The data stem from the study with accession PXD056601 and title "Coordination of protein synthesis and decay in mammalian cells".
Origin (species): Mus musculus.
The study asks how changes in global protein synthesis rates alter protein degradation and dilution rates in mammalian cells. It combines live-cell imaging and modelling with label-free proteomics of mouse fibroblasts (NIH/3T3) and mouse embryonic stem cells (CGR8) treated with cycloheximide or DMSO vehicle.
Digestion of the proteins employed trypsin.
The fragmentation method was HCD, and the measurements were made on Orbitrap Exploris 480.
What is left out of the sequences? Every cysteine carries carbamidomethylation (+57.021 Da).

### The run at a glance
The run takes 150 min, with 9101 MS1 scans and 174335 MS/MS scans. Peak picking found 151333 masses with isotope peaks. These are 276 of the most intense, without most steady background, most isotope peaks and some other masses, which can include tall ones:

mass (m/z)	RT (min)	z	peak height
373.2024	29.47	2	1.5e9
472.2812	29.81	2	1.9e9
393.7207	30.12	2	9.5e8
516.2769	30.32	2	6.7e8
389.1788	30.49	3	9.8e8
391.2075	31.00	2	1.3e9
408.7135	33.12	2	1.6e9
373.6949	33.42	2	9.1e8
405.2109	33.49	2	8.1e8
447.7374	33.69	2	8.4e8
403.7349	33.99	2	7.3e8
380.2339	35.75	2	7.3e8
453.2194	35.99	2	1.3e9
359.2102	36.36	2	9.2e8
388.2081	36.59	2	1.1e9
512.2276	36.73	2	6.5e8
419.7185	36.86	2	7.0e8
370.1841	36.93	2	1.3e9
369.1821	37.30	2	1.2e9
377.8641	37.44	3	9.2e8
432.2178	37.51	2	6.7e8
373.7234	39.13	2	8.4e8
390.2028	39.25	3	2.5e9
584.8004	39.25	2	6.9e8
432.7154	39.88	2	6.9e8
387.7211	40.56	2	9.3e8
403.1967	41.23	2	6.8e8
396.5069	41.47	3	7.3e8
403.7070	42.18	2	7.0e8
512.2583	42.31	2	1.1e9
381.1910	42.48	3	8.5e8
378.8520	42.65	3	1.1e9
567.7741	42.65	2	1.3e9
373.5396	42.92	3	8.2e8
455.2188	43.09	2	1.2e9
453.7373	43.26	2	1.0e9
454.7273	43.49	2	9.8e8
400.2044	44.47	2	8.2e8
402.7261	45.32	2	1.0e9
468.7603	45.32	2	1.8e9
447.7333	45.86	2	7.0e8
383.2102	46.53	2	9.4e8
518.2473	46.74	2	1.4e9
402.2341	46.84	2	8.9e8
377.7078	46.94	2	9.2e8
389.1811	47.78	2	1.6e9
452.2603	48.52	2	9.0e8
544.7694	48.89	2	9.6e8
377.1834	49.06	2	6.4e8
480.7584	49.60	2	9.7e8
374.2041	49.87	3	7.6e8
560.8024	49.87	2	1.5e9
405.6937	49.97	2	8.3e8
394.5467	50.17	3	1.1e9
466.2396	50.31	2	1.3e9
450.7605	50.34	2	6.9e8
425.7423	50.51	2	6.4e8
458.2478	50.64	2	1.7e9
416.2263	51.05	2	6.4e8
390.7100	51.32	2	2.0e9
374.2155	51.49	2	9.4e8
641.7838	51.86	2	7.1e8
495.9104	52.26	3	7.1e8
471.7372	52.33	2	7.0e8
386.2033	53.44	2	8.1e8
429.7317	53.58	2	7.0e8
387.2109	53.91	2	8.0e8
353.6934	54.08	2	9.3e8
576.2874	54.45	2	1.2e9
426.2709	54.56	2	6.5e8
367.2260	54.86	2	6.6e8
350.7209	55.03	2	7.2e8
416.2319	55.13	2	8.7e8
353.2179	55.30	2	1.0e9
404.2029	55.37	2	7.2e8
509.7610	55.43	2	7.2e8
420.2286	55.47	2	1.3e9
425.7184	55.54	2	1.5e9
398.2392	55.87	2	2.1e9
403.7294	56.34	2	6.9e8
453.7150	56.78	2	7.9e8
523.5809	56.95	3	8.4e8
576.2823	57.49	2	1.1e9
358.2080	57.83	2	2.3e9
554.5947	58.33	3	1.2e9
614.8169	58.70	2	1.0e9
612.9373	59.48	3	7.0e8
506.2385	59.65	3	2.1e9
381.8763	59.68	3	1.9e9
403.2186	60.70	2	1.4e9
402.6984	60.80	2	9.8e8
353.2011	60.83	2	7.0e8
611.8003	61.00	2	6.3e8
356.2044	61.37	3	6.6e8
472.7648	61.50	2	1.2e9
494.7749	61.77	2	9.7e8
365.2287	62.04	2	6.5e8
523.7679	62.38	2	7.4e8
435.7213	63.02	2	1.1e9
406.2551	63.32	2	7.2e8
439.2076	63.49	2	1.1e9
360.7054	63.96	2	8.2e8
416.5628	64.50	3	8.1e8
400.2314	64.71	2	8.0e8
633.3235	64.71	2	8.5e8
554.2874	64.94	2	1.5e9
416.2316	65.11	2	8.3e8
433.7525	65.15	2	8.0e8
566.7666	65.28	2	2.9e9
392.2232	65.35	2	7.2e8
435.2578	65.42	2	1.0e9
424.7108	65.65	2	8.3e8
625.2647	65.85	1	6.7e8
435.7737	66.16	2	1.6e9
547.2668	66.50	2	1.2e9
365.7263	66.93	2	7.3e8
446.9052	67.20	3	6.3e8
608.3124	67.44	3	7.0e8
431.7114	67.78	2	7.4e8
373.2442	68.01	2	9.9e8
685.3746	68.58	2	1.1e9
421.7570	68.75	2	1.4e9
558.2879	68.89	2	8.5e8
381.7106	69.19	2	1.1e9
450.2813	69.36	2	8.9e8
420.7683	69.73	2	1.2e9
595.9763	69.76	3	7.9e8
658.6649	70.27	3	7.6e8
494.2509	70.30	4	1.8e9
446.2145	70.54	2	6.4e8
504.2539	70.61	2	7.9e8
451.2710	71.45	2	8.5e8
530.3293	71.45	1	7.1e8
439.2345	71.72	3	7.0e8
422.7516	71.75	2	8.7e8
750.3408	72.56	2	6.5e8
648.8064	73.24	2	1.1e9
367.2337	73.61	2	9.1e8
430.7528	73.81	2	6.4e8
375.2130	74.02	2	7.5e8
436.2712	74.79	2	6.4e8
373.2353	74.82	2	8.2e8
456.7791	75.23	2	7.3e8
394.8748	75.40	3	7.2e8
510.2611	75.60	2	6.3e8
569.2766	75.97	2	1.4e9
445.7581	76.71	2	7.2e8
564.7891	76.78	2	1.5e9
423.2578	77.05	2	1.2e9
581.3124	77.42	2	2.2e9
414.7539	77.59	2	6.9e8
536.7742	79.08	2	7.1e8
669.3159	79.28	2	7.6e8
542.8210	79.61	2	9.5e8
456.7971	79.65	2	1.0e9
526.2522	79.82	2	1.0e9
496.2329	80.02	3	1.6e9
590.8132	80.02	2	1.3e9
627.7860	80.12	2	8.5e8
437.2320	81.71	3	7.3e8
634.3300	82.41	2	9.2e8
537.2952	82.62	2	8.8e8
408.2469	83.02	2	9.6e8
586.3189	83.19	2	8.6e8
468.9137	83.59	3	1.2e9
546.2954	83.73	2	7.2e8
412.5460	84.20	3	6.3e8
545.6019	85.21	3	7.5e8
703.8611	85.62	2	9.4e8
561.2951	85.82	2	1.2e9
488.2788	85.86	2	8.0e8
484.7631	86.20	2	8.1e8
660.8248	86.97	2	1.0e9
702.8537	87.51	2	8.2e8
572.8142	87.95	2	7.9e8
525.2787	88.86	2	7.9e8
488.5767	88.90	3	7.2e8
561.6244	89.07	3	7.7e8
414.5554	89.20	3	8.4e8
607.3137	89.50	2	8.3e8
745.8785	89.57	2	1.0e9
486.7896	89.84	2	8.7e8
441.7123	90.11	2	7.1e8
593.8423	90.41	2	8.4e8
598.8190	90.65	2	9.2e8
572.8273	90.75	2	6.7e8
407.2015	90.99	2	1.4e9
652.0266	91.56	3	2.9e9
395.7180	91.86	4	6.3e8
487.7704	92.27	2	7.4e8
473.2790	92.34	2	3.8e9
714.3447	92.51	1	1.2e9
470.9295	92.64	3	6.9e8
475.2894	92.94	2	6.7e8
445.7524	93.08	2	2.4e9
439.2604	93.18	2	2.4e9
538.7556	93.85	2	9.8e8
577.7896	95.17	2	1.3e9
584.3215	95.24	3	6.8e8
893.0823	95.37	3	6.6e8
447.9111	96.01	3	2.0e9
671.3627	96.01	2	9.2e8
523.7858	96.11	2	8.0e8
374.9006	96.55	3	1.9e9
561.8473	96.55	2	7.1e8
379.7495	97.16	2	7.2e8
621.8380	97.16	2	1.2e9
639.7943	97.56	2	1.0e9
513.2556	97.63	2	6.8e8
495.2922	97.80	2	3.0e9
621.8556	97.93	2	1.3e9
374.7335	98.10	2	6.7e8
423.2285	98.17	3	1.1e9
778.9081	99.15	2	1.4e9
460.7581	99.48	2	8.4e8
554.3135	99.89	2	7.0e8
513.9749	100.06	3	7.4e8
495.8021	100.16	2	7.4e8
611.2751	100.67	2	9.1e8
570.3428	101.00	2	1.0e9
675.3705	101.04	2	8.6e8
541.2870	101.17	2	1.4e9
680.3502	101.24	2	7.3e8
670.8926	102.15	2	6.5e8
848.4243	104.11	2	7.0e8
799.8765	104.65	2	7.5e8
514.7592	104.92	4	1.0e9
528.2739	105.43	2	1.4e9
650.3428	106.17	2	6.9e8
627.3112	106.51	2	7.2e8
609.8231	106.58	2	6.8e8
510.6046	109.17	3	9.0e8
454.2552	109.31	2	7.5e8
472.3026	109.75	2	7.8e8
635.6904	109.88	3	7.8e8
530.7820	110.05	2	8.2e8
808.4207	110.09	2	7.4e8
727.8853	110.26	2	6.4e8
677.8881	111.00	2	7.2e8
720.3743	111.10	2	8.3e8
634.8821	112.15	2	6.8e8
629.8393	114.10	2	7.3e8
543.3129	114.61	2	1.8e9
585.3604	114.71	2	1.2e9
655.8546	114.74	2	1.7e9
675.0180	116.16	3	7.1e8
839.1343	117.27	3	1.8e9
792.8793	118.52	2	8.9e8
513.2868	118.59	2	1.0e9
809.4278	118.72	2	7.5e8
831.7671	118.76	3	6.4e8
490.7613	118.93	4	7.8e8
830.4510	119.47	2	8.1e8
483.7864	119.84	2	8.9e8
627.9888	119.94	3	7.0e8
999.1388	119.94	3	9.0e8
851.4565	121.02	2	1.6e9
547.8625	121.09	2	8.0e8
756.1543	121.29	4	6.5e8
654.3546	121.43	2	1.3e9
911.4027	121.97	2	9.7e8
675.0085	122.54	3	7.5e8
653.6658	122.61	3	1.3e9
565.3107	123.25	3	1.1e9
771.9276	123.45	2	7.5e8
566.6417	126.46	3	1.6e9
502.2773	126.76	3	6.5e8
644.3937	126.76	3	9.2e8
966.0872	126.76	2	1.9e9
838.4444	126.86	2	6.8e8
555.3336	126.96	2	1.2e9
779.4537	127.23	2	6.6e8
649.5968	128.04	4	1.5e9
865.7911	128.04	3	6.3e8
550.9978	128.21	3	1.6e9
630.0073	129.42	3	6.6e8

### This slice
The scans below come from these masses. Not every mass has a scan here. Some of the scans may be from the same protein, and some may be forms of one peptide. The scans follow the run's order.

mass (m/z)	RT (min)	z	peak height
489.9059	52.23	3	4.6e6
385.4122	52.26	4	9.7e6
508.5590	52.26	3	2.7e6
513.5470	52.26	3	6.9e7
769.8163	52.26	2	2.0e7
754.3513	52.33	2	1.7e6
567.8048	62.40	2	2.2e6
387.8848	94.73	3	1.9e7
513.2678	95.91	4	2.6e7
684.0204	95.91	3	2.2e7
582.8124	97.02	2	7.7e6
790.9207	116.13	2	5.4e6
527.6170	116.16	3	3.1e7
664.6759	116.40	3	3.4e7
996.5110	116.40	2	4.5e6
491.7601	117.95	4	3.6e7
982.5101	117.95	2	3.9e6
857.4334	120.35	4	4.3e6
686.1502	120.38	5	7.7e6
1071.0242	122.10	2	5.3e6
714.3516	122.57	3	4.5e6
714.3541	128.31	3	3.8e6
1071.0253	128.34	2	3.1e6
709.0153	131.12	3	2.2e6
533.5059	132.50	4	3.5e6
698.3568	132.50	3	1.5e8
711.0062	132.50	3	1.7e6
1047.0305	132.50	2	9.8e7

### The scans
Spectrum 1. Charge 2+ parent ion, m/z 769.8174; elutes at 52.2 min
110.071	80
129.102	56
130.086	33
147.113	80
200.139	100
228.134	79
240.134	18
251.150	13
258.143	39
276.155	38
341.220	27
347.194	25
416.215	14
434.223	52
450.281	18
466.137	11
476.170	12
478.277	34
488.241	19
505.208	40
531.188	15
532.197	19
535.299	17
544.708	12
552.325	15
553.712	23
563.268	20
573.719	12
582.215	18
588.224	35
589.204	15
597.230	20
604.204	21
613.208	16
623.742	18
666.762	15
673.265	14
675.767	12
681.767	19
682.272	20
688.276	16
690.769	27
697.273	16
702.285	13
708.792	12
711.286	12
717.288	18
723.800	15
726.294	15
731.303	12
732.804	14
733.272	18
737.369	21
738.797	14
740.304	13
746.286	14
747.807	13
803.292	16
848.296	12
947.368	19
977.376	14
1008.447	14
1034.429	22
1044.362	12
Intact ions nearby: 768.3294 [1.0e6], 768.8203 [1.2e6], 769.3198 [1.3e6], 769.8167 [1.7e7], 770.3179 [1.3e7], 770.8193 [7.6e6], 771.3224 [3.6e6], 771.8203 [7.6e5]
What each peak is: y1 +K at 147.11; y2 +E at 276.16; y3 +A at 347.19; y4 +S at 434.22; y5 +E at 563.27; y10++ at 531.19; b2 +NI at 228.13; b3 +I at 341.22; b4 +H at 478.28; b5 +G at 535.30; y1-H2O at 129.10; y1-NH3 at 130.09; y2-H2O at 258.14; y4-H2O at 416.22; a2 at 200.14; a4 at 450.28; int IH at 251.15; H immonium at 110.07
Candidates, best first:
- NIIHGSDSVESAEK plus an iron(III) ion in place of three protons (+52.911 Da), site not determined (0.90)

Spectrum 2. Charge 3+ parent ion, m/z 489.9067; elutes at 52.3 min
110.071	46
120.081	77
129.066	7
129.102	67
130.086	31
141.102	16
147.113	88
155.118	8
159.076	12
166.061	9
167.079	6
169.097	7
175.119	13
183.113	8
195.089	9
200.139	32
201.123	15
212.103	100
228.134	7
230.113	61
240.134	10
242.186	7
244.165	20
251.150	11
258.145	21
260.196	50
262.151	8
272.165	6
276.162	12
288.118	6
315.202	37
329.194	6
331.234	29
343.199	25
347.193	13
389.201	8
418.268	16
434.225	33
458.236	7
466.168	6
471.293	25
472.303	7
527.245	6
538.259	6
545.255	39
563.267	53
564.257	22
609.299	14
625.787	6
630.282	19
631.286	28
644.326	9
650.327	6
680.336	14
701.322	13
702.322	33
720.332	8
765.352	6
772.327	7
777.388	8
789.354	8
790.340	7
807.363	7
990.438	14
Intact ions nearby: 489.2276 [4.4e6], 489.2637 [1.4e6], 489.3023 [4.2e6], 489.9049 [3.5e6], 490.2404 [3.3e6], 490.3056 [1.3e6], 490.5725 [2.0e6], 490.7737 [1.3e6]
Against scan 1, the neutral mass is about 70.92 Da lighter. Recurring here: scan 1's b2, y1, y3 and y4.
What each peak is: y1 +K at 147.11; y3 +AE at 347.19; y4 +S at 434.23; y5 +E(-18.01) at 545.26; y6 +V at 644.33; y10 at 990.44; y11++ +H at 564.26; b2 +NI at 228.13; y1-H2O at 129.10; y1-NH3 at 130.09; y2-H2O at 258.15; y5-H2O at 527.25; b7-NH3 at 720.33; b8-NH3 at 807.36; a2 at 200.14; int SAE at 288.12; H immonium at 110.07
Candidates, best first:
- NIIHGSDSVE(-18.01)SAEK (0.60)
- NIIHGSD(-18.01)SVESAEK (0.10)
- NIIHGSDS(-18.01)VESAEK (0.05)
- NIIHGS(-18.01)DSVESAEK (0.05)

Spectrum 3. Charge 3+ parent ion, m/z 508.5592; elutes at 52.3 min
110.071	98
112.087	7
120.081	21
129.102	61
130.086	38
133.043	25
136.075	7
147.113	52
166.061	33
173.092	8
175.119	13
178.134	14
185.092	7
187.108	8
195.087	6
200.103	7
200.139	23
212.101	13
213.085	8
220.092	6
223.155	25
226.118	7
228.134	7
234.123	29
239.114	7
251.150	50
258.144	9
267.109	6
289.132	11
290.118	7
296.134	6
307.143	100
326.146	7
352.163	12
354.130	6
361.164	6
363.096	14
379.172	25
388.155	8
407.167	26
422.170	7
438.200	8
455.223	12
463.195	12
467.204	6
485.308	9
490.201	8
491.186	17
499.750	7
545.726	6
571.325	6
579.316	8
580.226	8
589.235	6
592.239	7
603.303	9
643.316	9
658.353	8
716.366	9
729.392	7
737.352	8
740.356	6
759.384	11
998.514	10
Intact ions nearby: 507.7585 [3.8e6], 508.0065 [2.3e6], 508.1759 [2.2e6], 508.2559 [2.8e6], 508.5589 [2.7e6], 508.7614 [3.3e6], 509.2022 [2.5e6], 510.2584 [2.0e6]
What each peak is: y1 +K at 147.11; b2 +NI at 228.13; b7++ at 388.16; b10++ +SVE at 545.73; b11++ +S at 589.24; y1-H2O at 129.10; y1-NH3 at 130.09; y2-H2O at 258.14; a2 at 200.14; H immonium at 110.07
Candidates, best first:
- NIIHGSDSVESAEK with a calcium ion in place of two protons (+37.947 Da); the site is not settled (0.40)

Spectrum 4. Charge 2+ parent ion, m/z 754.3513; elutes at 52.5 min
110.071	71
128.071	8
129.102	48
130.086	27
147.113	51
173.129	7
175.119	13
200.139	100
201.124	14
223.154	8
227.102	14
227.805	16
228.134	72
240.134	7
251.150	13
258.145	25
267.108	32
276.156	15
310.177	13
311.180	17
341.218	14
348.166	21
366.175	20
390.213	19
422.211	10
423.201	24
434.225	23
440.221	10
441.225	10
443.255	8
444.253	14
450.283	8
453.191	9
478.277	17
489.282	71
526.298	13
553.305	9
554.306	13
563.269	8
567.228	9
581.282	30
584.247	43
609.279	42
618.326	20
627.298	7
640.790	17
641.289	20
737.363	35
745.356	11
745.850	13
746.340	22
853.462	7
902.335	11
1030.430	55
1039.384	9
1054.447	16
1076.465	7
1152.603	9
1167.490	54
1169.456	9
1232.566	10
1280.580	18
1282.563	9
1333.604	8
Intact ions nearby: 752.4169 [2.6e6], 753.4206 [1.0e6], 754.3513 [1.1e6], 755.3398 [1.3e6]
Relative to scan 1, this peptide measures about 30.93 Da lighter. Shared peaks include that scan's b2, b3, b4, y1, y2 and y4.
What each peak is: y1 +K at 147.11; y2 +E at 276.16; y4 +SA at 434.23; y10 at 1030.43; y11 +H at 1167.49; y11++ at 584.25; y12 +I at 1280.58; y12++ at 640.79; b2 +NI at 228.13; b3 +I at 341.22; b4 +H at 478.28; b7 +GSD at 737.36; b12 at 1232.57; y1-H2O at 129.10; y1-NH3 at 130.09; y2-H2O at 258.15; a2 at 200.14; a4 at 450.28; p-H2O++ at 745.36; int IH-CO at 223.15; int IH at 251.15; H immonium at 110.07; y12++ M+1 at 641.29
Candidates, best first:
- NIIHGSDSVESAEK plus a sodium ion in place of a proton (+21.982 Da), site not determined (0.90)

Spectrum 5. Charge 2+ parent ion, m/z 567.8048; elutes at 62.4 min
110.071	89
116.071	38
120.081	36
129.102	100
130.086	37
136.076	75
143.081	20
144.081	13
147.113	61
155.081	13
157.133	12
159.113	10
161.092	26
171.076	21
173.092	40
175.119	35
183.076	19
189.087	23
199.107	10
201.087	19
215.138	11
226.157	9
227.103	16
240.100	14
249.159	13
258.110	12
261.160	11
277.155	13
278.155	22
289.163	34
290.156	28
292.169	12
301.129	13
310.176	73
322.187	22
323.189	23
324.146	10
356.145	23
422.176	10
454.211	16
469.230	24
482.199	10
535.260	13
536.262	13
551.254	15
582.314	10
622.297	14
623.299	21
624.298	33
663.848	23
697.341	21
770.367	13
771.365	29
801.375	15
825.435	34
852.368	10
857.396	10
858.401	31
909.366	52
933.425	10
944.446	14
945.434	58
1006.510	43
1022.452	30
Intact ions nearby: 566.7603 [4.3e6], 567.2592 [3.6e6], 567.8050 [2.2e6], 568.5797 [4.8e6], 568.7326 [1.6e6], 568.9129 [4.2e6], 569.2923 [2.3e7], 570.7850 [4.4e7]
What each peak is: y1 +K at 147.11; y2 +Y at 310.18; y8 at 1006.51; b2 +KP at 226.16; b7 at 825.44; y1-H2O at 129.10; y1-NH3 at 130.09; int PEE at 356.15; int PEEL at 469.23; int PEELI at 582.31; int PEELID at 697.34; Y immonium at 136.08
Candidates, best first:
- KPEELIDYK (0.95)

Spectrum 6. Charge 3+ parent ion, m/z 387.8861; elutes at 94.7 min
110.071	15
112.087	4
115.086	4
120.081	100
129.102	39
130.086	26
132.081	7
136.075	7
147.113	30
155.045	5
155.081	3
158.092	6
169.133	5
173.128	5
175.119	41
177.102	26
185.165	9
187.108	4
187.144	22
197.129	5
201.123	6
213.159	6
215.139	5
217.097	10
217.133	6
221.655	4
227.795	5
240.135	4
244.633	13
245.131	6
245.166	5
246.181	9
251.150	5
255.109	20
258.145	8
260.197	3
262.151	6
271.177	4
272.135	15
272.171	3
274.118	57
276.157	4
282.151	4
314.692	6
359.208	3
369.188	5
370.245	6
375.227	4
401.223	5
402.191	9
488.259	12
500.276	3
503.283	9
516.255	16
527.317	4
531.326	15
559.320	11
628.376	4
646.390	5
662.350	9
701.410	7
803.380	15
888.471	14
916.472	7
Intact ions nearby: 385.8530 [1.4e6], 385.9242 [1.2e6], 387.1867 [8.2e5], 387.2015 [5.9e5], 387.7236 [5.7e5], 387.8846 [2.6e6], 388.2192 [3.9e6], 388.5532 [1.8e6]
What each peak is: y1 +K at 147.11; y2 +V at 246.18; y6 at 646.39; b2 +DR at 272.14; b3 +P at 369.19; b4 +F at 516.26; b7 +FT(-18.01)G at 803.38; b7++ at 402.19; b8 +L at 916.47; y1-H2O at 129.10; y1-NH3 at 130.09; y6-H2O at 628.38; y6-H2O++ at 314.69; b2-NH3 at 255.11; a4 at 488.26; a8 at 888.47; R-NH3 immonium at 112.09; F immonium at 120.08
Candidates, best first:
- DRPFFT(-18.01)GLVK (0.85)

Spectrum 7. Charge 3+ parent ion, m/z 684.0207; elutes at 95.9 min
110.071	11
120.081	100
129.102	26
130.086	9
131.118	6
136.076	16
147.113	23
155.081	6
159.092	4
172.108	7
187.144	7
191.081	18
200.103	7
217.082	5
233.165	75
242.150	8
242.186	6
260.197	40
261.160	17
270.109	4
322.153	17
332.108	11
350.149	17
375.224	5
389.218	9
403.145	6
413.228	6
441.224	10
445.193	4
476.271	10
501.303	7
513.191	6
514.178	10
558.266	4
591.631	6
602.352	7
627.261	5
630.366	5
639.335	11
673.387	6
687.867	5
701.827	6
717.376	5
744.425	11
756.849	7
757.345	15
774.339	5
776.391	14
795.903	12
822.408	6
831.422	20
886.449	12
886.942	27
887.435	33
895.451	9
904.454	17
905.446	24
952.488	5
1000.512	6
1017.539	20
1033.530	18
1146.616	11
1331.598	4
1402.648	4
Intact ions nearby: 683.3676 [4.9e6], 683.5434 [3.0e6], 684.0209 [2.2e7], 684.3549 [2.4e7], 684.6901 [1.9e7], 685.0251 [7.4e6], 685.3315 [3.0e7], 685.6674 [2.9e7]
What each peak is: y1 +K at 147.11; y2 +L at 260.20; y3 +D at 375.22; y4 +T at 476.27; y5 +Y at 639.34; y6 +H at 776.39; y8 +KE at 1033.53; y9 +L at 1146.62; y11++ +DL at 687.87; y13++ +SE at 795.90; y14++ +A at 831.42; y15++ +Q at 895.45; b2 +FL at 261.16; b3 +Q at 389.22; y1-H2O at 129.10; y1-NH3 at 130.09; y2-H2O at 242.19; y15-H2O++ at 886.45; a2 at 233.17; int QA-CO at 172.11; int QA at 200.10; int SE at 217.08; int LQ at 242.15; int SED at 332.11; int ASED at 403.15; int SEDL at 445.19; int KEHY at 558.27; H immonium at 110.07; F immonium at 120.08; Y immonium at 136.08
Candidates, best first:
- FLQASEDLLKEHYTDLK (0.99)
Apparently also in the isolation window: YWLCAATGPSIK, charge 2, m/z 683.84; its peaks: b2 at 350.15; y5 at 501.30; y6 at 602.35; y7 at 673.39; y8 at 744.43; y9 at 904.45; y10 at 1017.54

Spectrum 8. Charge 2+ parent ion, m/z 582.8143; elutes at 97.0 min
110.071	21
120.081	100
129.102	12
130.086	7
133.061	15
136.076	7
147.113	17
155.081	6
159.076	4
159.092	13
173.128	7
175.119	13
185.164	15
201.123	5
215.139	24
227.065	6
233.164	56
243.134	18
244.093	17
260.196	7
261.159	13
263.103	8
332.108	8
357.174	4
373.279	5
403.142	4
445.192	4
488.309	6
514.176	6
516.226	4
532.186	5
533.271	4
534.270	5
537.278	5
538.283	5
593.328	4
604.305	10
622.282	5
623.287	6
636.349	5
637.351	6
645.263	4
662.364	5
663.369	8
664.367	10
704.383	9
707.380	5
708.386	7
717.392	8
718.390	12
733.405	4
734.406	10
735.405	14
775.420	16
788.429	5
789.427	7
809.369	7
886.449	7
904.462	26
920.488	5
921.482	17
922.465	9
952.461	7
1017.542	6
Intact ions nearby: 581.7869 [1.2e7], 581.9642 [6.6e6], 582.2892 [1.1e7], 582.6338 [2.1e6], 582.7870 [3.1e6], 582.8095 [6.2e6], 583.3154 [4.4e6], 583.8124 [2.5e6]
Relative to scan 7, this peptide measures about 885.43 Da lighter. Recurring here: scan 7's b2, y1 and y2.
What each peak is: y1 +K at 147.11; y2 +L at 260.20; y3 +L at 373.28; y4 +D at 488.31; y6 +SE at 704.38; y7 +A at 775.42; y8 +Q(+0.98) at 904.46; y9 +L at 1017.54; b2 +FL at 261.16; y1-H2O at 129.10; y1-NH3 at 130.09; y8-H2O at 886.45; a2 at 233.16; int SED at 332.11; int SEDL at 445.19; F immonium at 120.08
Candidates, best first:
- FLQ(+0.98)ASEDLLK (0.98)

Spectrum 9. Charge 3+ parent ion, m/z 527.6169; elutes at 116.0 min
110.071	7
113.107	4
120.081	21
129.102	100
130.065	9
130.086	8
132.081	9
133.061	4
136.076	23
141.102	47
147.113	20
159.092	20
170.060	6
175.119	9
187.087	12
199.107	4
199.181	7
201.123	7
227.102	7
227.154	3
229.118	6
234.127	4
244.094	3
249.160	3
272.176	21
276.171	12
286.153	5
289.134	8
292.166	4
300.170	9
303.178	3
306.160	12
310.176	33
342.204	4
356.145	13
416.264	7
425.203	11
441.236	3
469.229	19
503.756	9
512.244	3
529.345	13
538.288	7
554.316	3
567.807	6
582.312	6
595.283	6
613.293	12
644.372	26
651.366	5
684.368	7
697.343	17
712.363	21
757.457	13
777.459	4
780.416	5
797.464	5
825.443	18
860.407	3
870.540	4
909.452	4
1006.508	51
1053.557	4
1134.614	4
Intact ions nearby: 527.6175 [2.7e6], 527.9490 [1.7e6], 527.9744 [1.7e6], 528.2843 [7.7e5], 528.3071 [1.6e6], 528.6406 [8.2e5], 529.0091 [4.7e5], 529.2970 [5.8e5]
Relative to scan 5, this peptide measures about 446.23 Da heavier. The peaks in common include scan 5's y1, y2 and y8.
What each peak is: y1 +K at 147.11; y2 +Y at 310.18; y3 +D at 425.20; y4 +I at 538.29; y5 +L at 651.37; y6 +E at 780.42; y7 +E at 909.45; y8 +P at 1006.51; y8++ at 503.76; y9 +K at 1134.61; y9++ at 567.81; b2 +LW at 300.17; y1-H2O at 129.10; y1-NH3 at 130.09; y2-H2O at 292.17; a2 at 272.18; int LID at 342.20; int PEE at 356.15; int PEEL at 469.23; int PEELI at 582.31; int PEELID at 697.34; F immonium at 120.08; Y immonium at 136.08; W immonium at 159.09
Candidates, best first:
- LWFKPEELIDYK (0.98)

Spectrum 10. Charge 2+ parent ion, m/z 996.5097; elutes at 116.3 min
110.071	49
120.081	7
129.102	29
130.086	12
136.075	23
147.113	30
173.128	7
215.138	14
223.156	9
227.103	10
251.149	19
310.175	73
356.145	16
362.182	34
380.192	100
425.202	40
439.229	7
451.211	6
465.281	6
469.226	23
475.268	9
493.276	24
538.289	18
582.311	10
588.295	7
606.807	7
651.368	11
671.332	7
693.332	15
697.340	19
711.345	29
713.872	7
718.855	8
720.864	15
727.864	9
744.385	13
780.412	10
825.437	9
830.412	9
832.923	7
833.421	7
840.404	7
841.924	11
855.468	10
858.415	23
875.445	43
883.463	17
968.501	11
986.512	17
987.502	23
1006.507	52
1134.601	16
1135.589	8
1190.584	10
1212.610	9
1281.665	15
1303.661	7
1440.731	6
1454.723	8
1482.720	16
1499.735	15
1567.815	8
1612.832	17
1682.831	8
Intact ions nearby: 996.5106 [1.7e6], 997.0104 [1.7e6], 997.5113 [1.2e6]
Against scan 9, the neutral mass is about 411.18 Da heavier. Shared peaks include scan 9's y1, y2, y3, y4, y5, y6, y8 and y9. Shifted by that mass: scan 9's b2 to 711.35 (b5 here).
What each peak is: y1 +K at 147.11; y2 +Y at 310.18; y3 +D at 425.20; y4 +I at 538.29; y5 +L at 651.37; y6 +E at 780.41; y8 +PE at 1006.51; y9 +K at 1134.60; y10 +F at 1281.67; y11 +W(+31.99) at 1499.74; y12 +L at 1612.83; y13++ +H at 875.45; b3 +EIH at 380.19; b4 +L at 493.28; b5 +W(+31.99) at 711.35; b6 +F at 858.42; b7 +K at 986.51; b9 +PE at 1212.61; b9++ at 606.81; b10++ +E at 671.33; b11 +L at 1454.72; b11++ at 727.86; b12 +I at 1567.82; b13 +D at 1682.83; b13++ at 841.92; y1-H2O at 129.10; y1-NH3 at 130.09; y11-NH3 at 1482.72; b3-H2O at 362.18; b4-H2O at 475.27; b5-H2O at 693.33; b6-H2O at 840.40; b7-H2O at 968.50; b11-H2O++ at 718.86; b13-H2O++ at 832.92; b13-NH3++ at 833.42; a2 at 215.14; a4 at 465.28; p-H2O++ at 987.50; int IH-CO at 223.16; int PE at 227.10; int IH at 251.15; int PEE at 356.15; int PEEL at 469.23; int PEELI at 582.31; int PEELID at 697.34; H immonium at 110.07; F immonium at 120.08; Y immonium at 136.08
Candidates, best first:
- EIHLW(+31.99)FKPEELIDYK (0.90)

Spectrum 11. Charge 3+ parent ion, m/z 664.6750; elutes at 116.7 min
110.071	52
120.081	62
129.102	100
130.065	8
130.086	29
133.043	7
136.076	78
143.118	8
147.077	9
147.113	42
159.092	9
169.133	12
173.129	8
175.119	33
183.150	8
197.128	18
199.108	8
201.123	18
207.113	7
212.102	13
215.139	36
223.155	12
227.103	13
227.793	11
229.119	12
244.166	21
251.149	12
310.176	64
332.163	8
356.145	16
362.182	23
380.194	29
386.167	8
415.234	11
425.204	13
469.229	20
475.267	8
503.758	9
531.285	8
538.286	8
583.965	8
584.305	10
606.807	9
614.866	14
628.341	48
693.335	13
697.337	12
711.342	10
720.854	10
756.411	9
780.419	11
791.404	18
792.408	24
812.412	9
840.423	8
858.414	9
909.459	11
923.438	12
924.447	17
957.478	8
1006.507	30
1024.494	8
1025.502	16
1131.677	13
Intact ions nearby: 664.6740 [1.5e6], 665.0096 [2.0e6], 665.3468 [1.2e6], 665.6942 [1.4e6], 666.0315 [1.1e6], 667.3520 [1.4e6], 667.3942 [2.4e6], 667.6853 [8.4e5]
Same neutral mass as scan 10, in a different charge state and at about the same time. Shared peaks include that scan's b6, b9++, y1, y2, y3, y4, y6 and y8.
What each peak is: y1 +K at 147.11; y2 +Y at 310.18; y3 +D at 425.20; y4 +I at 538.29; y6 +EL at 780.42; y7 +E at 909.46; y8 +P at 1006.51; y8++ at 503.76; y13+++ at 583.97; b3 +EIH at 380.19; b5 +LW(+31.99) at 711.34; b6 +F at 858.41; b9++ +KPE at 606.81; y1-H2O at 129.10; y1-NH3 at 130.09; y2-NH3++ at 147.08; b3-H2O at 362.18; b4-H2O at 475.27; b5-H2O at 693.34; a2 at 215.14; int PE-CO at 199.11; int ID-CO at 201.12; int IH-CO at 223.16; int PE at 227.10; int ID at 229.12; int IH at 251.15; int LW(+31.99) at 332.16; int PEE at 356.15; int PEEL at 469.23; int PEELID at 697.34; H immonium at 110.07; F immonium at 120.08; Y immonium at 136.08; W immonium at 159.09
Candidates, best first:
- EIHLW(+31.99)FKPEELIDYK (0.90)

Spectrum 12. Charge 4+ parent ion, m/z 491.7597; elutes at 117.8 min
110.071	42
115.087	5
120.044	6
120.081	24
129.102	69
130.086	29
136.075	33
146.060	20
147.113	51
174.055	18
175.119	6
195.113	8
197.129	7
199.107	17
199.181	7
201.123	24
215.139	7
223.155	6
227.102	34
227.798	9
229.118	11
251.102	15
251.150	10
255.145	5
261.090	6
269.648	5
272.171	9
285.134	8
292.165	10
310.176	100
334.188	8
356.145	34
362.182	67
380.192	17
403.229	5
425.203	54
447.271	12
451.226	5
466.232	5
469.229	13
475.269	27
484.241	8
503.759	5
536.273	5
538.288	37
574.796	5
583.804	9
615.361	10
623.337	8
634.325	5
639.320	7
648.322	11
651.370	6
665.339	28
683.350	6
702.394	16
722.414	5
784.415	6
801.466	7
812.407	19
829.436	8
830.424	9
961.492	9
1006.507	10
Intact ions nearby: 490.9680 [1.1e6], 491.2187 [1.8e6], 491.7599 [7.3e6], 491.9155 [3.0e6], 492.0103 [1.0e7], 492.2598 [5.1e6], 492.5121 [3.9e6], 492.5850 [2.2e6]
Against scan 11, this peptide measures about 27.99 Da lighter. Shared peaks include scan 11's b3, y1, y2, y3, y4, y8 and y8++. Moved by the same mass: scan 11's b5 to 683.35, b6 to 830.42.
What each peak is: y1 +K at 147.11; y2 +Y at 310.18; y3 +D at 425.20; y4 +I at 538.29; y4++ at 269.65; y5 +L at 651.37; y8 +PEE at 1006.51; y8++ at 503.76; b3 +EIH at 380.19; b5 +LW(+3.99) at 683.35; b6 +F at 830.42; y1-H2O at 129.10; y1-NH3 at 130.09; y2-H2O at 292.17; b3-H2O at 362.18; b4-H2O at 475.27; b5-H2O at 665.34; b6-H2O at 812.41; b9-H2O++ at 583.80; b10-H2O++ at 648.32; a2 at 215.14; int PE-CO at 199.11; int ID-CO at 201.12; int IH-CO at 223.16; int PE at 227.10; int ID at 229.12; int IH at 251.15; int PEE at 356.15; int PEEL at 469.23; int KPEE at 484.24; H immonium at 110.07; F immonium at 120.08; Y immonium at 136.08
Candidates, best first:
- EIHLW(+3.99)FKPEELIDYK (0.90)

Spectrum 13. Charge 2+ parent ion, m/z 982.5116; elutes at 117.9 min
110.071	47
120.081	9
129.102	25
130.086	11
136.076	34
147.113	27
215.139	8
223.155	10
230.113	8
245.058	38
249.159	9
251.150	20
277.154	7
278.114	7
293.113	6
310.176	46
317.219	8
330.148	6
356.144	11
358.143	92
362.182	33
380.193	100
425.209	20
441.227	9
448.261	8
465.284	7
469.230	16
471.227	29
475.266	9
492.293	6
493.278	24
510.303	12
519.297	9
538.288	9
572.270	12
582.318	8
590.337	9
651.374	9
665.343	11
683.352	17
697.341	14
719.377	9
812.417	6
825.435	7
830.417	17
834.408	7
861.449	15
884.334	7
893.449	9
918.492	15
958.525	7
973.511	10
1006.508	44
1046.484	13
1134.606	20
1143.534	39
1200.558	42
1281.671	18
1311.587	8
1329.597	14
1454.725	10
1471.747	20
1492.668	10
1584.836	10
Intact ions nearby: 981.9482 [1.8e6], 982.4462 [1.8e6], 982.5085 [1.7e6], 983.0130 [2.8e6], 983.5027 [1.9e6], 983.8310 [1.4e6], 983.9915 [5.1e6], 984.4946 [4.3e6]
The same neutral mass as scan 12, at another charge and at about the same time. The peaks in common include that scan's b3, b5, b6, y1, y2, y4, y5 and y8.
What each peak is: y1 +K at 147.11; y2 +Y at 310.18; y4 +ID at 538.29; y5 +L at 651.37; y8 +PEE at 1006.51; y9 +K at 1134.61; y10 +F at 1281.67; y11 +W(+3.99) at 1471.75; y12 +L at 1584.84; y13++ +H at 861.45; b3 +EIH at 380.19; b4 +L at 493.28; b5 +W(+3.99) at 683.35; b6 +F at 830.42; b7 +K at 958.53; y1-H2O at 129.10; y1-NH3 at 130.09; y11-NH3 at 1454.73; b3-H2O at 362.18; b4-H2O at 475.27; b5-H2O at 665.34; b6-H2O at 812.42; a2 at 215.14; a4 at 465.28; p-H2O++ at 973.51; int IH-CO at 223.16; int IH at 251.15; int PEE at 356.14; int HLW(+3.99) at 441.23; int PEEL at 469.23; int PEELI at 582.32; int PEELID at 697.34; H immonium at 110.07; F immonium at 120.08; Y immonium at 136.08
Candidates, best first:
- EIHLW(+3.99)FKPEELIDYK (0.90)

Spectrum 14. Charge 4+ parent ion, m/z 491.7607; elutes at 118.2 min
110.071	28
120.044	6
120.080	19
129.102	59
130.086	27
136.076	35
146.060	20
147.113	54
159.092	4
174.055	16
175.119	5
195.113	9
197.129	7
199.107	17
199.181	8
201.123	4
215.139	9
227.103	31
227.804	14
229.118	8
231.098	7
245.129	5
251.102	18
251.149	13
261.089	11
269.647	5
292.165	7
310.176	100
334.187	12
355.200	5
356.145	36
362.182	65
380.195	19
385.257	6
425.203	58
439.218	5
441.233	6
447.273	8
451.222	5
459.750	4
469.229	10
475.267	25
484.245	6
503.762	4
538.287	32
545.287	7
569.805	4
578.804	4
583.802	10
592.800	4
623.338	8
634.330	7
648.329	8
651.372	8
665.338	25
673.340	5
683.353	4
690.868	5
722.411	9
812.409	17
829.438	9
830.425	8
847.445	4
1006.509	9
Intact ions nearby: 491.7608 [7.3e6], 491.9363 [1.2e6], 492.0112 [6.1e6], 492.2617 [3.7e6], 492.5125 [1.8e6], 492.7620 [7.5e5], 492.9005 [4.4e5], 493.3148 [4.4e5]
Same precursor as scan 12 and at about the same time. The peaks in common include that scan's y1, y2, y3, y4, y4++, y5, y8 and y8++.
What each peak is: y1 +K at 147.11; y2 +Y at 310.18; y3 +D at 425.20; y4 +I at 538.29; y4++ at 269.65; y5 +L at 651.37; y8 +PEE at 1006.51; y8++ at 503.76; b3 +EIH at 380.20; b5 +LW(+3.99) at 683.35; b6 +F at 830.43; y1-H2O at 129.10; y1-NH3 at 130.09; y2-H2O at 292.17; b3-H2O at 362.18; b4-H2O at 475.27; b5-H2O at 665.34; b6-H2O at 812.41; b9-H2O++ at 583.80; b10-H2O++ at 648.33; a2 at 215.14; int PE-CO at 199.11; int ID-CO at 201.12; int PE at 227.10; int ID at 229.12; int IH at 251.15; int KPE at 355.20; int PEE at 356.15; int PEEL at 469.23; H immonium at 110.07; F immonium at 120.08; Y immonium at 136.08; W immonium at 159.09
Candidates, best first:
- EIHLW(+3.99)FKPEELIDYK (0.90)

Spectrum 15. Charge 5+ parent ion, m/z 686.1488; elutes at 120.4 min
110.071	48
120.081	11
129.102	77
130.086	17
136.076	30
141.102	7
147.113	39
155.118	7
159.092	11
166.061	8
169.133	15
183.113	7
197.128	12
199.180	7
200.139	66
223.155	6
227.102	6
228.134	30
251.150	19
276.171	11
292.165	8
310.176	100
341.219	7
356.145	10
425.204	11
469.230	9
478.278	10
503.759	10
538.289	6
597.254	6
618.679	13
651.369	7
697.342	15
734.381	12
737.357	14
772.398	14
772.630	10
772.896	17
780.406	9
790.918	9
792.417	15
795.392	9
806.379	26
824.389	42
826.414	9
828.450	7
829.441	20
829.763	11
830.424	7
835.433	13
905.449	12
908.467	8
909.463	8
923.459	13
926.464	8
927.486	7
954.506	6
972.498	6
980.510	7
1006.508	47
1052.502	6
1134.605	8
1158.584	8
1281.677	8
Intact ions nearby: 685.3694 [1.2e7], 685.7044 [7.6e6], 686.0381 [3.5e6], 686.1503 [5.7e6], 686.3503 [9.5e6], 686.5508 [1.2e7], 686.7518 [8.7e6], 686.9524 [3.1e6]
Against scan 9, this peptide measures about 1845.88 Da heavier. The peaks in common include that scan's y3, y4, y5, y6, y7, y8, y8++ and y9.
What each peak is: y1 +K at 147.11; y2 +Y at 310.18; y3 +D at 425.20; y4 +I at 538.29; y5 +L at 651.37; y6 +E at 780.41; y7 +E at 909.46; y8 +P at 1006.51; y8++ at 503.76; y9 +K at 1134.61; y10 +F at 1281.68; y11++ +W at 734.38; y12++ +L at 790.92; y19+++ at 792.42; y20+++ +E at 835.43; b2 +NI at 228.13; b3 +I at 341.22; b4 +H at 478.28; b7 +GSD at 737.36; b8 +S at 824.39; b9 +V at 923.46; b10 +E at 1052.50; y1-H2O at 129.10; y1-NH3 at 130.09; y2-H2O at 292.17; b8-H2O at 806.38; b9-H2O at 905.45; a2 at 200.14; int IH-CO at 223.16; int PE at 227.10; int IH at 251.15; int FK at 276.17; int PEE at 356.15; int PEEL at 469.23; int PEELID at 697.34; H immonium at 110.07; F immonium at 120.08; Y immonium at 136.08; W immonium at 159.09
Candidates, best first:
- NIIHGSDSVESAEKEIHLWFKPEELIDYK (0.99)

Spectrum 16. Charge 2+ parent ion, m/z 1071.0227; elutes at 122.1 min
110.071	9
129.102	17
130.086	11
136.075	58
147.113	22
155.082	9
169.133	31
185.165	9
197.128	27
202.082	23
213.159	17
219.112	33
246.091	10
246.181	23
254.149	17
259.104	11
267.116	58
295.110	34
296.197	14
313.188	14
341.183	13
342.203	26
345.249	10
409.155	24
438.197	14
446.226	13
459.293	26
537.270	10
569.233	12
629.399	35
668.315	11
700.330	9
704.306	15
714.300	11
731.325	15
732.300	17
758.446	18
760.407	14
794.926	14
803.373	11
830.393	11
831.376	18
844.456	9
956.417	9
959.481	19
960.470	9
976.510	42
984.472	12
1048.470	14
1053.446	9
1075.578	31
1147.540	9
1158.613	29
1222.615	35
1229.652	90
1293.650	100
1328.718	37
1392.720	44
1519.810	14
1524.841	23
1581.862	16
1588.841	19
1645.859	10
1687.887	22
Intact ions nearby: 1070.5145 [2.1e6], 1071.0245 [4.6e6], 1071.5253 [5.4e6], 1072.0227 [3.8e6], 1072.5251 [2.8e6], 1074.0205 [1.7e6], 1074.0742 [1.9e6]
What each peak is: y1 +K at 147.11; y2 +V at 246.18; y3 +V at 345.25; y4 +N at 459.29; y6 +GL at 629.40; y7 +E at 758.45; y8 +W(+31.99) at 976.51; y9 +V at 1075.58; y10 +M(+15.99) at 1222.62; y11 +A at 1293.65; y12 +V at 1392.72; y14 +PV at 1588.84; y14++ at 794.93; y15 +G at 1645.86; b2 +YM at 295.11; b3 +N at 409.16; y1-H2O at 129.10; y1-NH3 at 130.09; y8-NH3 at 959.48; y10-CH4SO at 1158.61; y11-CH4SO at 1229.65; y12-CH4SO at 1328.72; y14-CH4SO at 1524.84; y15-CH4SO at 1581.86; b7-H2O at 731.33; b7-NH3 at 732.30; b8-H2O at 830.39; b8-NH3 at 831.38; a2 at 267.12; int GP at 155.08; int PV-CO at 169.13; int PV at 197.13; int NS at 202.08; int MN at 246.09; int GPV at 254.15; int NSG at 259.10; int PVV at 296.20; int NVV at 313.19; int SGPV at 341.18; Y immonium at 136.08
Candidates, best first:
- YMNSGPVVAM(+15.99)VW(+31.99)EGLNVVK (0.90)

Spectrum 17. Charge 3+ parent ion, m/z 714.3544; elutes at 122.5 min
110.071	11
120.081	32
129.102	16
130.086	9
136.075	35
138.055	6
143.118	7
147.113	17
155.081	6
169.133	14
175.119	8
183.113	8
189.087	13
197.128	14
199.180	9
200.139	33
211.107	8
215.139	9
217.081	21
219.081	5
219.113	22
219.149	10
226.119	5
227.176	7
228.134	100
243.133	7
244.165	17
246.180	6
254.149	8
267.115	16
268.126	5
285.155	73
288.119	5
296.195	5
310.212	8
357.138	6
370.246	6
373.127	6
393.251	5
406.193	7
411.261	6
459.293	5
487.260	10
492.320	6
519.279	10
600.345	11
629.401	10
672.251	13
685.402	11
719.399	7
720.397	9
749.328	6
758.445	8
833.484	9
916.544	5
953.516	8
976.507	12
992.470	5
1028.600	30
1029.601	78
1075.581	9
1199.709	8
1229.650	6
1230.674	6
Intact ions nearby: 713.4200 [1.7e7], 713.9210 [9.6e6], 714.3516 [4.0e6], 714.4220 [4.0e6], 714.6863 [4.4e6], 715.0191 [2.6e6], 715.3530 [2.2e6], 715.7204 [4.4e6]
What each peak is: y1 +K at 147.11; y2 +V at 246.18; y4 +NV at 459.29; y6 +GL at 629.40; y7 +E at 758.45; y8 +W(+31.99) at 976.51; y9 +V at 1075.58; b7 at 749.33; y1-H2O at 129.10; y1-NH3 at 130.09; y11-CH4SO at 1229.65; a2 at 267.12; Y immonium at 136.08
Candidates, best first:
- YMNSGPVVAM(+15.99)VW(+31.99)EGLNVVK (0.35)

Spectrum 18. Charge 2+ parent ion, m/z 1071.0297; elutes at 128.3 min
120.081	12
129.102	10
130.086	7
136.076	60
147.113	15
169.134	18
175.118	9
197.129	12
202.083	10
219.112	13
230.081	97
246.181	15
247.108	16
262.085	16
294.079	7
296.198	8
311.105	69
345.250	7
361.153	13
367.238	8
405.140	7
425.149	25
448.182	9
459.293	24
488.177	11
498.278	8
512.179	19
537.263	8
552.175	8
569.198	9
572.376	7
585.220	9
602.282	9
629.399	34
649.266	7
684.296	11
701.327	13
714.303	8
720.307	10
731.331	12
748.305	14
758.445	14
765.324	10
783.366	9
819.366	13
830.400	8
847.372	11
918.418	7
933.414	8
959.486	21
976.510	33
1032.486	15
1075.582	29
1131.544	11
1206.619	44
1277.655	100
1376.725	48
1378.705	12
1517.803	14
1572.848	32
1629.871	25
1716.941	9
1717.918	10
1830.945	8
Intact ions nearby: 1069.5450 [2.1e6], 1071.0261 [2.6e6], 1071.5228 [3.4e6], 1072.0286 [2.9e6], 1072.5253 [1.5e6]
Same precursor as scan 16, but 6 min later. A modification may sit on another residue here, which would move the fragments between the two sites. Recurring here: scan 16's y1, y2, y3, y4, y6, y7, y8 and y9.
What each peak is: y1 +K at 147.11; y2 +V at 246.18; y3 +V at 345.25; y4 +N at 459.29; y5 +L at 572.38; y6 +G at 629.40; y7 +E at 758.45; y8 +W(+31.99) at 976.51; y9 +V at 1075.58; y10 +M at 1206.62; y11 +A at 1277.66; y12 +V at 1376.73; y14 +PV at 1572.85; y15 +G at 1629.87; y17 +NS at 1830.95; b2 +YM(+15.99) at 311.11; b3 +N at 425.15; b4 +S at 512.18; b5 +G at 569.20; b7 +PV at 765.32; y1-H2O at 129.10; y1-NH3 at 130.09; y8-NH3 at 959.49; b2-CH4SO at 247.11; b3-CH4SO at 361.15; b4-CH4SO at 448.18; b5-NH3 at 552.18; b7-CH4SO at 701.33; b8-NH3 at 847.37; int PV-CO at 169.13; int PV at 197.13; int NS at 202.08; int M(+15.99)N at 262.09; int PVV at 296.20; int W(+31.99)EG at 405.14; int PVVAM at 498.28; Y immonium at 136.08
Candidates, best first:
- YM(+15.99)NSGPVVAMVW(+31.99)EGLNVVK (0.90)

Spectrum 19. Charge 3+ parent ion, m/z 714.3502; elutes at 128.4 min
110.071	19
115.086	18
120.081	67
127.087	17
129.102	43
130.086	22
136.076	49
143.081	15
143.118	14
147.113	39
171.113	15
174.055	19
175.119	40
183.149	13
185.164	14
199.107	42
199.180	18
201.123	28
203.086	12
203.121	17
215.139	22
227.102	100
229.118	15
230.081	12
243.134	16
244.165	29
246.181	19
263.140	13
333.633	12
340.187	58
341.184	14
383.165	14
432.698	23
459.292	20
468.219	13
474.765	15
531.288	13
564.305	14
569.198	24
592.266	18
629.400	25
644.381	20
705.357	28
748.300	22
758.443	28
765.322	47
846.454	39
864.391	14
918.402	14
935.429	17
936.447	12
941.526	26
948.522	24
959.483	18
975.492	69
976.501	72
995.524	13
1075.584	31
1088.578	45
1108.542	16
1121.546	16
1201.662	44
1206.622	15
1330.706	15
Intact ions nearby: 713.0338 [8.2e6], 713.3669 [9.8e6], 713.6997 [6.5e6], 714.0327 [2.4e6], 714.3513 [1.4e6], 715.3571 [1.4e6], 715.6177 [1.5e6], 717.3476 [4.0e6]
The same neutral mass as scan 16, at another charge, but 6 min later. A modification may sit on another residue here, which would move the fragments between the two sites. Shared peaks include that scan's y1, y2, y4, y6, y7, y8 and y9.
What each peak is: y1 +K at 147.11; y2 +V at 246.18; y4 +NV at 459.29; y6 +GL at 629.40; y7 +E at 758.44; y8 +W(+31.99) at 976.50; y9 +V at 1075.58; y10 +M at 1206.62; b5 at 569.20; b7 +PV at 765.32; b8 +V at 864.39; b9 +A at 935.43; y1-H2O at 129.10; y1-NH3 at 130.09; y8-NH3 at 959.48; b7-NH3 at 748.30; b9-NH3 at 918.40; int SGPV at 341.18; Y immonium at 136.08
Candidates, best first:
- YM(+15.99)NSGPVVAMVW(+31.99)EGLNVVK (0.90)

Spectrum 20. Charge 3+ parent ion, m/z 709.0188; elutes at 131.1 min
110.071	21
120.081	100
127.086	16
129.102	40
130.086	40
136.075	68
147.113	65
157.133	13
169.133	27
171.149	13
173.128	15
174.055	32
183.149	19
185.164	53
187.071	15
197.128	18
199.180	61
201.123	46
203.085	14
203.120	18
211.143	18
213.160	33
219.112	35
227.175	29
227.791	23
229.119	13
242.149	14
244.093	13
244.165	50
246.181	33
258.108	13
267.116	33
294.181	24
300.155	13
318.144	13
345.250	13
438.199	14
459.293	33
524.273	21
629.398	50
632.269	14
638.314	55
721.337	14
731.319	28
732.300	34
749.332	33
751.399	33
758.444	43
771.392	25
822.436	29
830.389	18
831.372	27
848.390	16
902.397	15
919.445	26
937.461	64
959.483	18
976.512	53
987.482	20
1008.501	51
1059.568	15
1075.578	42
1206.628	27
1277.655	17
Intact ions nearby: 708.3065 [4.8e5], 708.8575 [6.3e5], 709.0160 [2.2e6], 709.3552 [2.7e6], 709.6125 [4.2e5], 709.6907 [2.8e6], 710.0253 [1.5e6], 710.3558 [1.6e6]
Relative to scan 19, the neutral mass is about 15.99 Da lighter. Recurring here: scan 19's y1, y2, y4, y6, y7, y8, y9 and y10. Moved by the same mass: scan 19's b7 to 749.33, b8 to 848.39, b9 to 919.45.
What each peak is: y1 +K at 147.11; y2 +V at 246.18; y3 +V at 345.25; y3++ at 173.13; y4 +N at 459.29; y6 +GL at 629.40; y7 +E at 758.44; y8 +W(+31.99) at 976.51; y9 +V at 1075.58; y10 +M at 1206.63; y11 +A at 1277.66; b7 at 749.33; b8 +V at 848.39; b9 +A at 919.45; y1-H2O at 129.10; y1-NH3 at 130.09; y8-NH3 at 959.48; b7-H2O at 731.32; b7-NH3 at 732.30; b8-H2O at 830.39; b8-NH3 at 831.37; b9-NH3 at 902.40; a2 at 267.12; a7 at 721.34; int EGL at 300.16; Y immonium at 136.08
Candidates, best first:
- YMNSGPVVAMVW(+31.99)EGLNVVK (0.90)

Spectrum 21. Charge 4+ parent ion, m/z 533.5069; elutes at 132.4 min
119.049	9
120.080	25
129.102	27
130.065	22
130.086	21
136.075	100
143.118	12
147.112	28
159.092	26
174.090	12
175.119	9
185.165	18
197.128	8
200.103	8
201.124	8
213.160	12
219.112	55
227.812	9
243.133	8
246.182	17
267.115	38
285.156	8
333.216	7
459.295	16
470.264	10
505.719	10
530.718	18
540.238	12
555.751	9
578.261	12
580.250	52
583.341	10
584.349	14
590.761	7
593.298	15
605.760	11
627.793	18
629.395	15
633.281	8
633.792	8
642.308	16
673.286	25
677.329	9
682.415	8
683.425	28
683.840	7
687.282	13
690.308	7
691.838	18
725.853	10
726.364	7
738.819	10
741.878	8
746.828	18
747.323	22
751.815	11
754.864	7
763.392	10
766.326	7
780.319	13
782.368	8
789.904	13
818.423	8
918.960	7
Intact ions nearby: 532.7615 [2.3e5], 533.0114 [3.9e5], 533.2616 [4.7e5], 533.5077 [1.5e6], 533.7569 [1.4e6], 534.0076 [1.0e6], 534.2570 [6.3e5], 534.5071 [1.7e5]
Relative to scan 20, the neutral mass is about 5.96 Da heavier. The peaks in common include scan 20's y1, y2, y4 and y6.
What each peak is: y1 +K at 147.11; y2 +V at 246.18; y4 +NV at 459.30; y6 +GL at 629.40; y11++ at 642.31; y12++ +V at 691.84; y14++ +PV at 789.90; y15++ +G at 818.42; y17++ +NS at 918.96; y1-H2O at 129.10; y1-NH3 at 130.09; y11-NH3++ at 633.79; a2 at 267.12; int GLN at 285.16; Y immonium at 136.08; W immonium at 159.09
Candidates, best first:
- YMNSGPVVAMVWEGLNVVK + a potassium ion in place of a proton (+37.956 Da) (site open) (0.90)

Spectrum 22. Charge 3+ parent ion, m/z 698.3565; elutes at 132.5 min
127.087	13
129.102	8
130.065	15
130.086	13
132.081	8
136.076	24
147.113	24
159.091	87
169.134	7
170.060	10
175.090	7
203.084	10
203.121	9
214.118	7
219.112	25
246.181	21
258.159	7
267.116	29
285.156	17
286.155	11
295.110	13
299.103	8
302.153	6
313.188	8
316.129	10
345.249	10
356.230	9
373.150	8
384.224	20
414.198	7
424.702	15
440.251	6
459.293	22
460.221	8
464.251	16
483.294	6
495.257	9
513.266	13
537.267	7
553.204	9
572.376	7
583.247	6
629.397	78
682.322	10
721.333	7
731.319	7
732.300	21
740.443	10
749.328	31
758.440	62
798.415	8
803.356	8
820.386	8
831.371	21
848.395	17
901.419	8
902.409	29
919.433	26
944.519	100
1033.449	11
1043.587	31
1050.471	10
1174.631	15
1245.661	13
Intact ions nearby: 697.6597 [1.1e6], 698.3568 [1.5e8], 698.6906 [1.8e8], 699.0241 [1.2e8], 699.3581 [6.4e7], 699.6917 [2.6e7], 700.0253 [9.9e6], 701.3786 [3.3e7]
Against scan 20, the neutral mass is about 31.99 Da lighter. Shared peaks include scan 20's b8, b9, y1, y2, y3, y4, y6 and y7. Moved by the same mass: that scan's y8 to 944.52, y9 to 1043.59, y10 to 1174.63, y11 to 1245.66.
What each peak is: y1 +K at 147.11; y2 +V at 246.18; y3 +V at 345.25; y4 +N at 459.29; y5 +L at 572.38; y6 +G at 629.40; y7 +E at 758.44; y8 +W at 944.52; y9 +V at 1043.59; y10 +M at 1174.63; y11 +A at 1245.66; b2 +YM at 295.11; b5 +NSG at 553.20; b7 +PV at 749.33; b8 +V at 848.40; b9 +A at 919.43; b10 +M at 1050.47; y1-H2O at 129.10; y1-NH3 at 130.09; y8-NH3++ at 464.25; b7-H2O at 731.32; b7-NH3 at 732.30; b8-NH3 at 831.37; b9-H2O at 901.42; b9-NH3 at 902.41; b10-NH3 at 1033.45; a2 at 267.12; a7 at 721.33; int AM-CO at 175.09; int AM at 203.08; int NV at 214.12; int VW-CO at 258.16; int GLN at 285.16; int VW at 286.16; int VAM at 302.15; int NVV at 313.19; int WE at 316.13; int WEG at 373.15; int GLNV at 384.22; int EGLN at 414.20; Y immonium at 136.08; W immonium at 159.09
Candidates, best first:
- YMNSGPVVAMVWEGLNVVK (0.99)

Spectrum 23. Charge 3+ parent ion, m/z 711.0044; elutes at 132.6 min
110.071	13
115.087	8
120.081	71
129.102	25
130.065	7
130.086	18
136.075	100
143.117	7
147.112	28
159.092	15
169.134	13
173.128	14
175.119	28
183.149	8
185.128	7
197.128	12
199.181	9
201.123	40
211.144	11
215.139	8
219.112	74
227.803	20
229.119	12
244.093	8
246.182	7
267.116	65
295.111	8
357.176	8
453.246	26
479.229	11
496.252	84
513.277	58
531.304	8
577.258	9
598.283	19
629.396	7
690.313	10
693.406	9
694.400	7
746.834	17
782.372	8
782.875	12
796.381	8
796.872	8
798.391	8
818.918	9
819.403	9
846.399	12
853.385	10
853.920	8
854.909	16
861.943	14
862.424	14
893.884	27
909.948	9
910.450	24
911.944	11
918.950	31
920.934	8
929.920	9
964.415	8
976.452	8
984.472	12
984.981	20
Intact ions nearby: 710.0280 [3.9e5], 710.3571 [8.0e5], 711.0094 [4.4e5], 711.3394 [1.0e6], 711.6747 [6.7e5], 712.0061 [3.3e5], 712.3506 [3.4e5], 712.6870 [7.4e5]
What each peak is: y1 +K at 147.11; y2 +V at 246.18; y3++ +V at 173.13; y6 +GLN at 629.40; y7 +E(+37.95) at 796.38; y17++ at 918.95; y18++ +M at 984.47; b2 +YM at 295.11; y1-H2O at 129.10; y1-NH3 at 130.09; y10-NH3++ at 598.28; y17-H2O++ at 909.95; a2 at 267.12; Y immonium at 136.08; W immonium at 159.09; y18++ M+1 at 984.98
Candidates, best first:
- YMNSGPVVAMVWEGLNVVK plus a calcium ion in place of two protons (+37.947 Da), site not determined (0.40)

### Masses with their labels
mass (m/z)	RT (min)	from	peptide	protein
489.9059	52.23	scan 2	NIIHGSDSVE(-18.01)SAEK (site uncertain)	Nme2
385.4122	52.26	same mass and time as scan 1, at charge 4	NIIHGSDSVESAEK with an iron(III) ion in place of three protons (+52.911 Da) (unlocalised)	Nme2
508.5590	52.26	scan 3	NIIHGSDSVESAEK and a calcium ion in place of two protons (+37.947 Da), position not fixed by the fragments (only a guess)	Nme2, if the peptide is right
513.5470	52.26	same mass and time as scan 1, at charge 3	NIIHGSDSVESAEK, carrying an iron(III) ion in place of three protons (+52.911 Da) at an undetermined site	Nme2
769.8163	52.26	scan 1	NIIHGSDSVESAEK plus an iron(III) ion in place of three protons (+52.911 Da), site not determined	Nme2
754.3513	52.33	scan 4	NIIHGSDSVESAEK with a sodium ion in place of a proton (+21.982 Da) (unlocalised)	Nme2
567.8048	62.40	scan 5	KPEELIDYK	Nme2
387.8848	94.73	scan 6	DRPFFT(-18.01)GLVK	a variant or close relative of Nme2
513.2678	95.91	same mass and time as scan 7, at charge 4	FLQASEDLLKEHYTDLK	a variant or close relative of Nme2
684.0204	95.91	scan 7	FLQASEDLLKEHYTDLK	a variant or close relative of Nme2
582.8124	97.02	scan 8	FLQ(+0.98)ASEDLLK	a variant or close relative of Nme2
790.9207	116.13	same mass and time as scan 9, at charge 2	LWFKPEELIDYK	Nme2
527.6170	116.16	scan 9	LWFKPEELIDYK	Nme2
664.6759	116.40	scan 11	EIHLW(+31.99)FKPEELIDYK	Nme2
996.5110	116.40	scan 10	EIHLW(+31.99)FKPEELIDYK	Nme2
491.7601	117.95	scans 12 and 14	EIHLW(+3.99)FKPEELIDYK	Nme2
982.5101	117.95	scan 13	EIHLW(+3.99)FKPEELIDYK	Nme2
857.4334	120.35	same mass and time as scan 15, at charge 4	NIIHGSDSVESAEKEIHLWFKPEELIDYK	Nme2
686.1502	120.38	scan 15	NIIHGSDSVESAEKEIHLWFKPEELIDYK	Nme2
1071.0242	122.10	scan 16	YMNSGPVVAM(+15.99)VW(+31.99)EGLNVVK	Nme2
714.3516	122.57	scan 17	YMNSGPVVAM(+15.99)VW(+31.99)EGLNVVK (only a guess)	Nme2, if the peptide is right
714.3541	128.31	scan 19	YM(+15.99)NSGPVVAMVW(+31.99)EGLNVVK	Nme2
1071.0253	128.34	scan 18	YM(+15.99)NSGPVVAMVW(+31.99)EGLNVVK	Nme2
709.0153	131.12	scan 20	YMNSGPVVAMVW(+31.99)EGLNVVK	Nme2
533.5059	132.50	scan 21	YMNSGPVVAMVWEGLNVVK, carrying a potassium ion in place of a proton (+37.956 Da) at an undetermined site	Nme2
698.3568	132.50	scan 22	YMNSGPVVAMVWEGLNVVK	Nme2
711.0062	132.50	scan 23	YMNSGPVVAMVWEGLNVVK and a calcium ion in place of two protons (+37.947 Da), position not fixed by the fragments (only a guess)	Nme2, if the peptide is right
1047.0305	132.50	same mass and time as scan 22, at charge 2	YMNSGPVVAMVWEGLNVVK	Nme2

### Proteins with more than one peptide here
- Scans 1, 2, 4, 5, 6, 7, 8, 9, 10, 11, 12, 13, 14, 15, 16, 18, 19, 20, 21 and 22: 9 peptides of Nucleoside diphosphate kinase B (Nme2, Q01768) or of its close relatives. Scans 3, 17 and 23 may belong here too.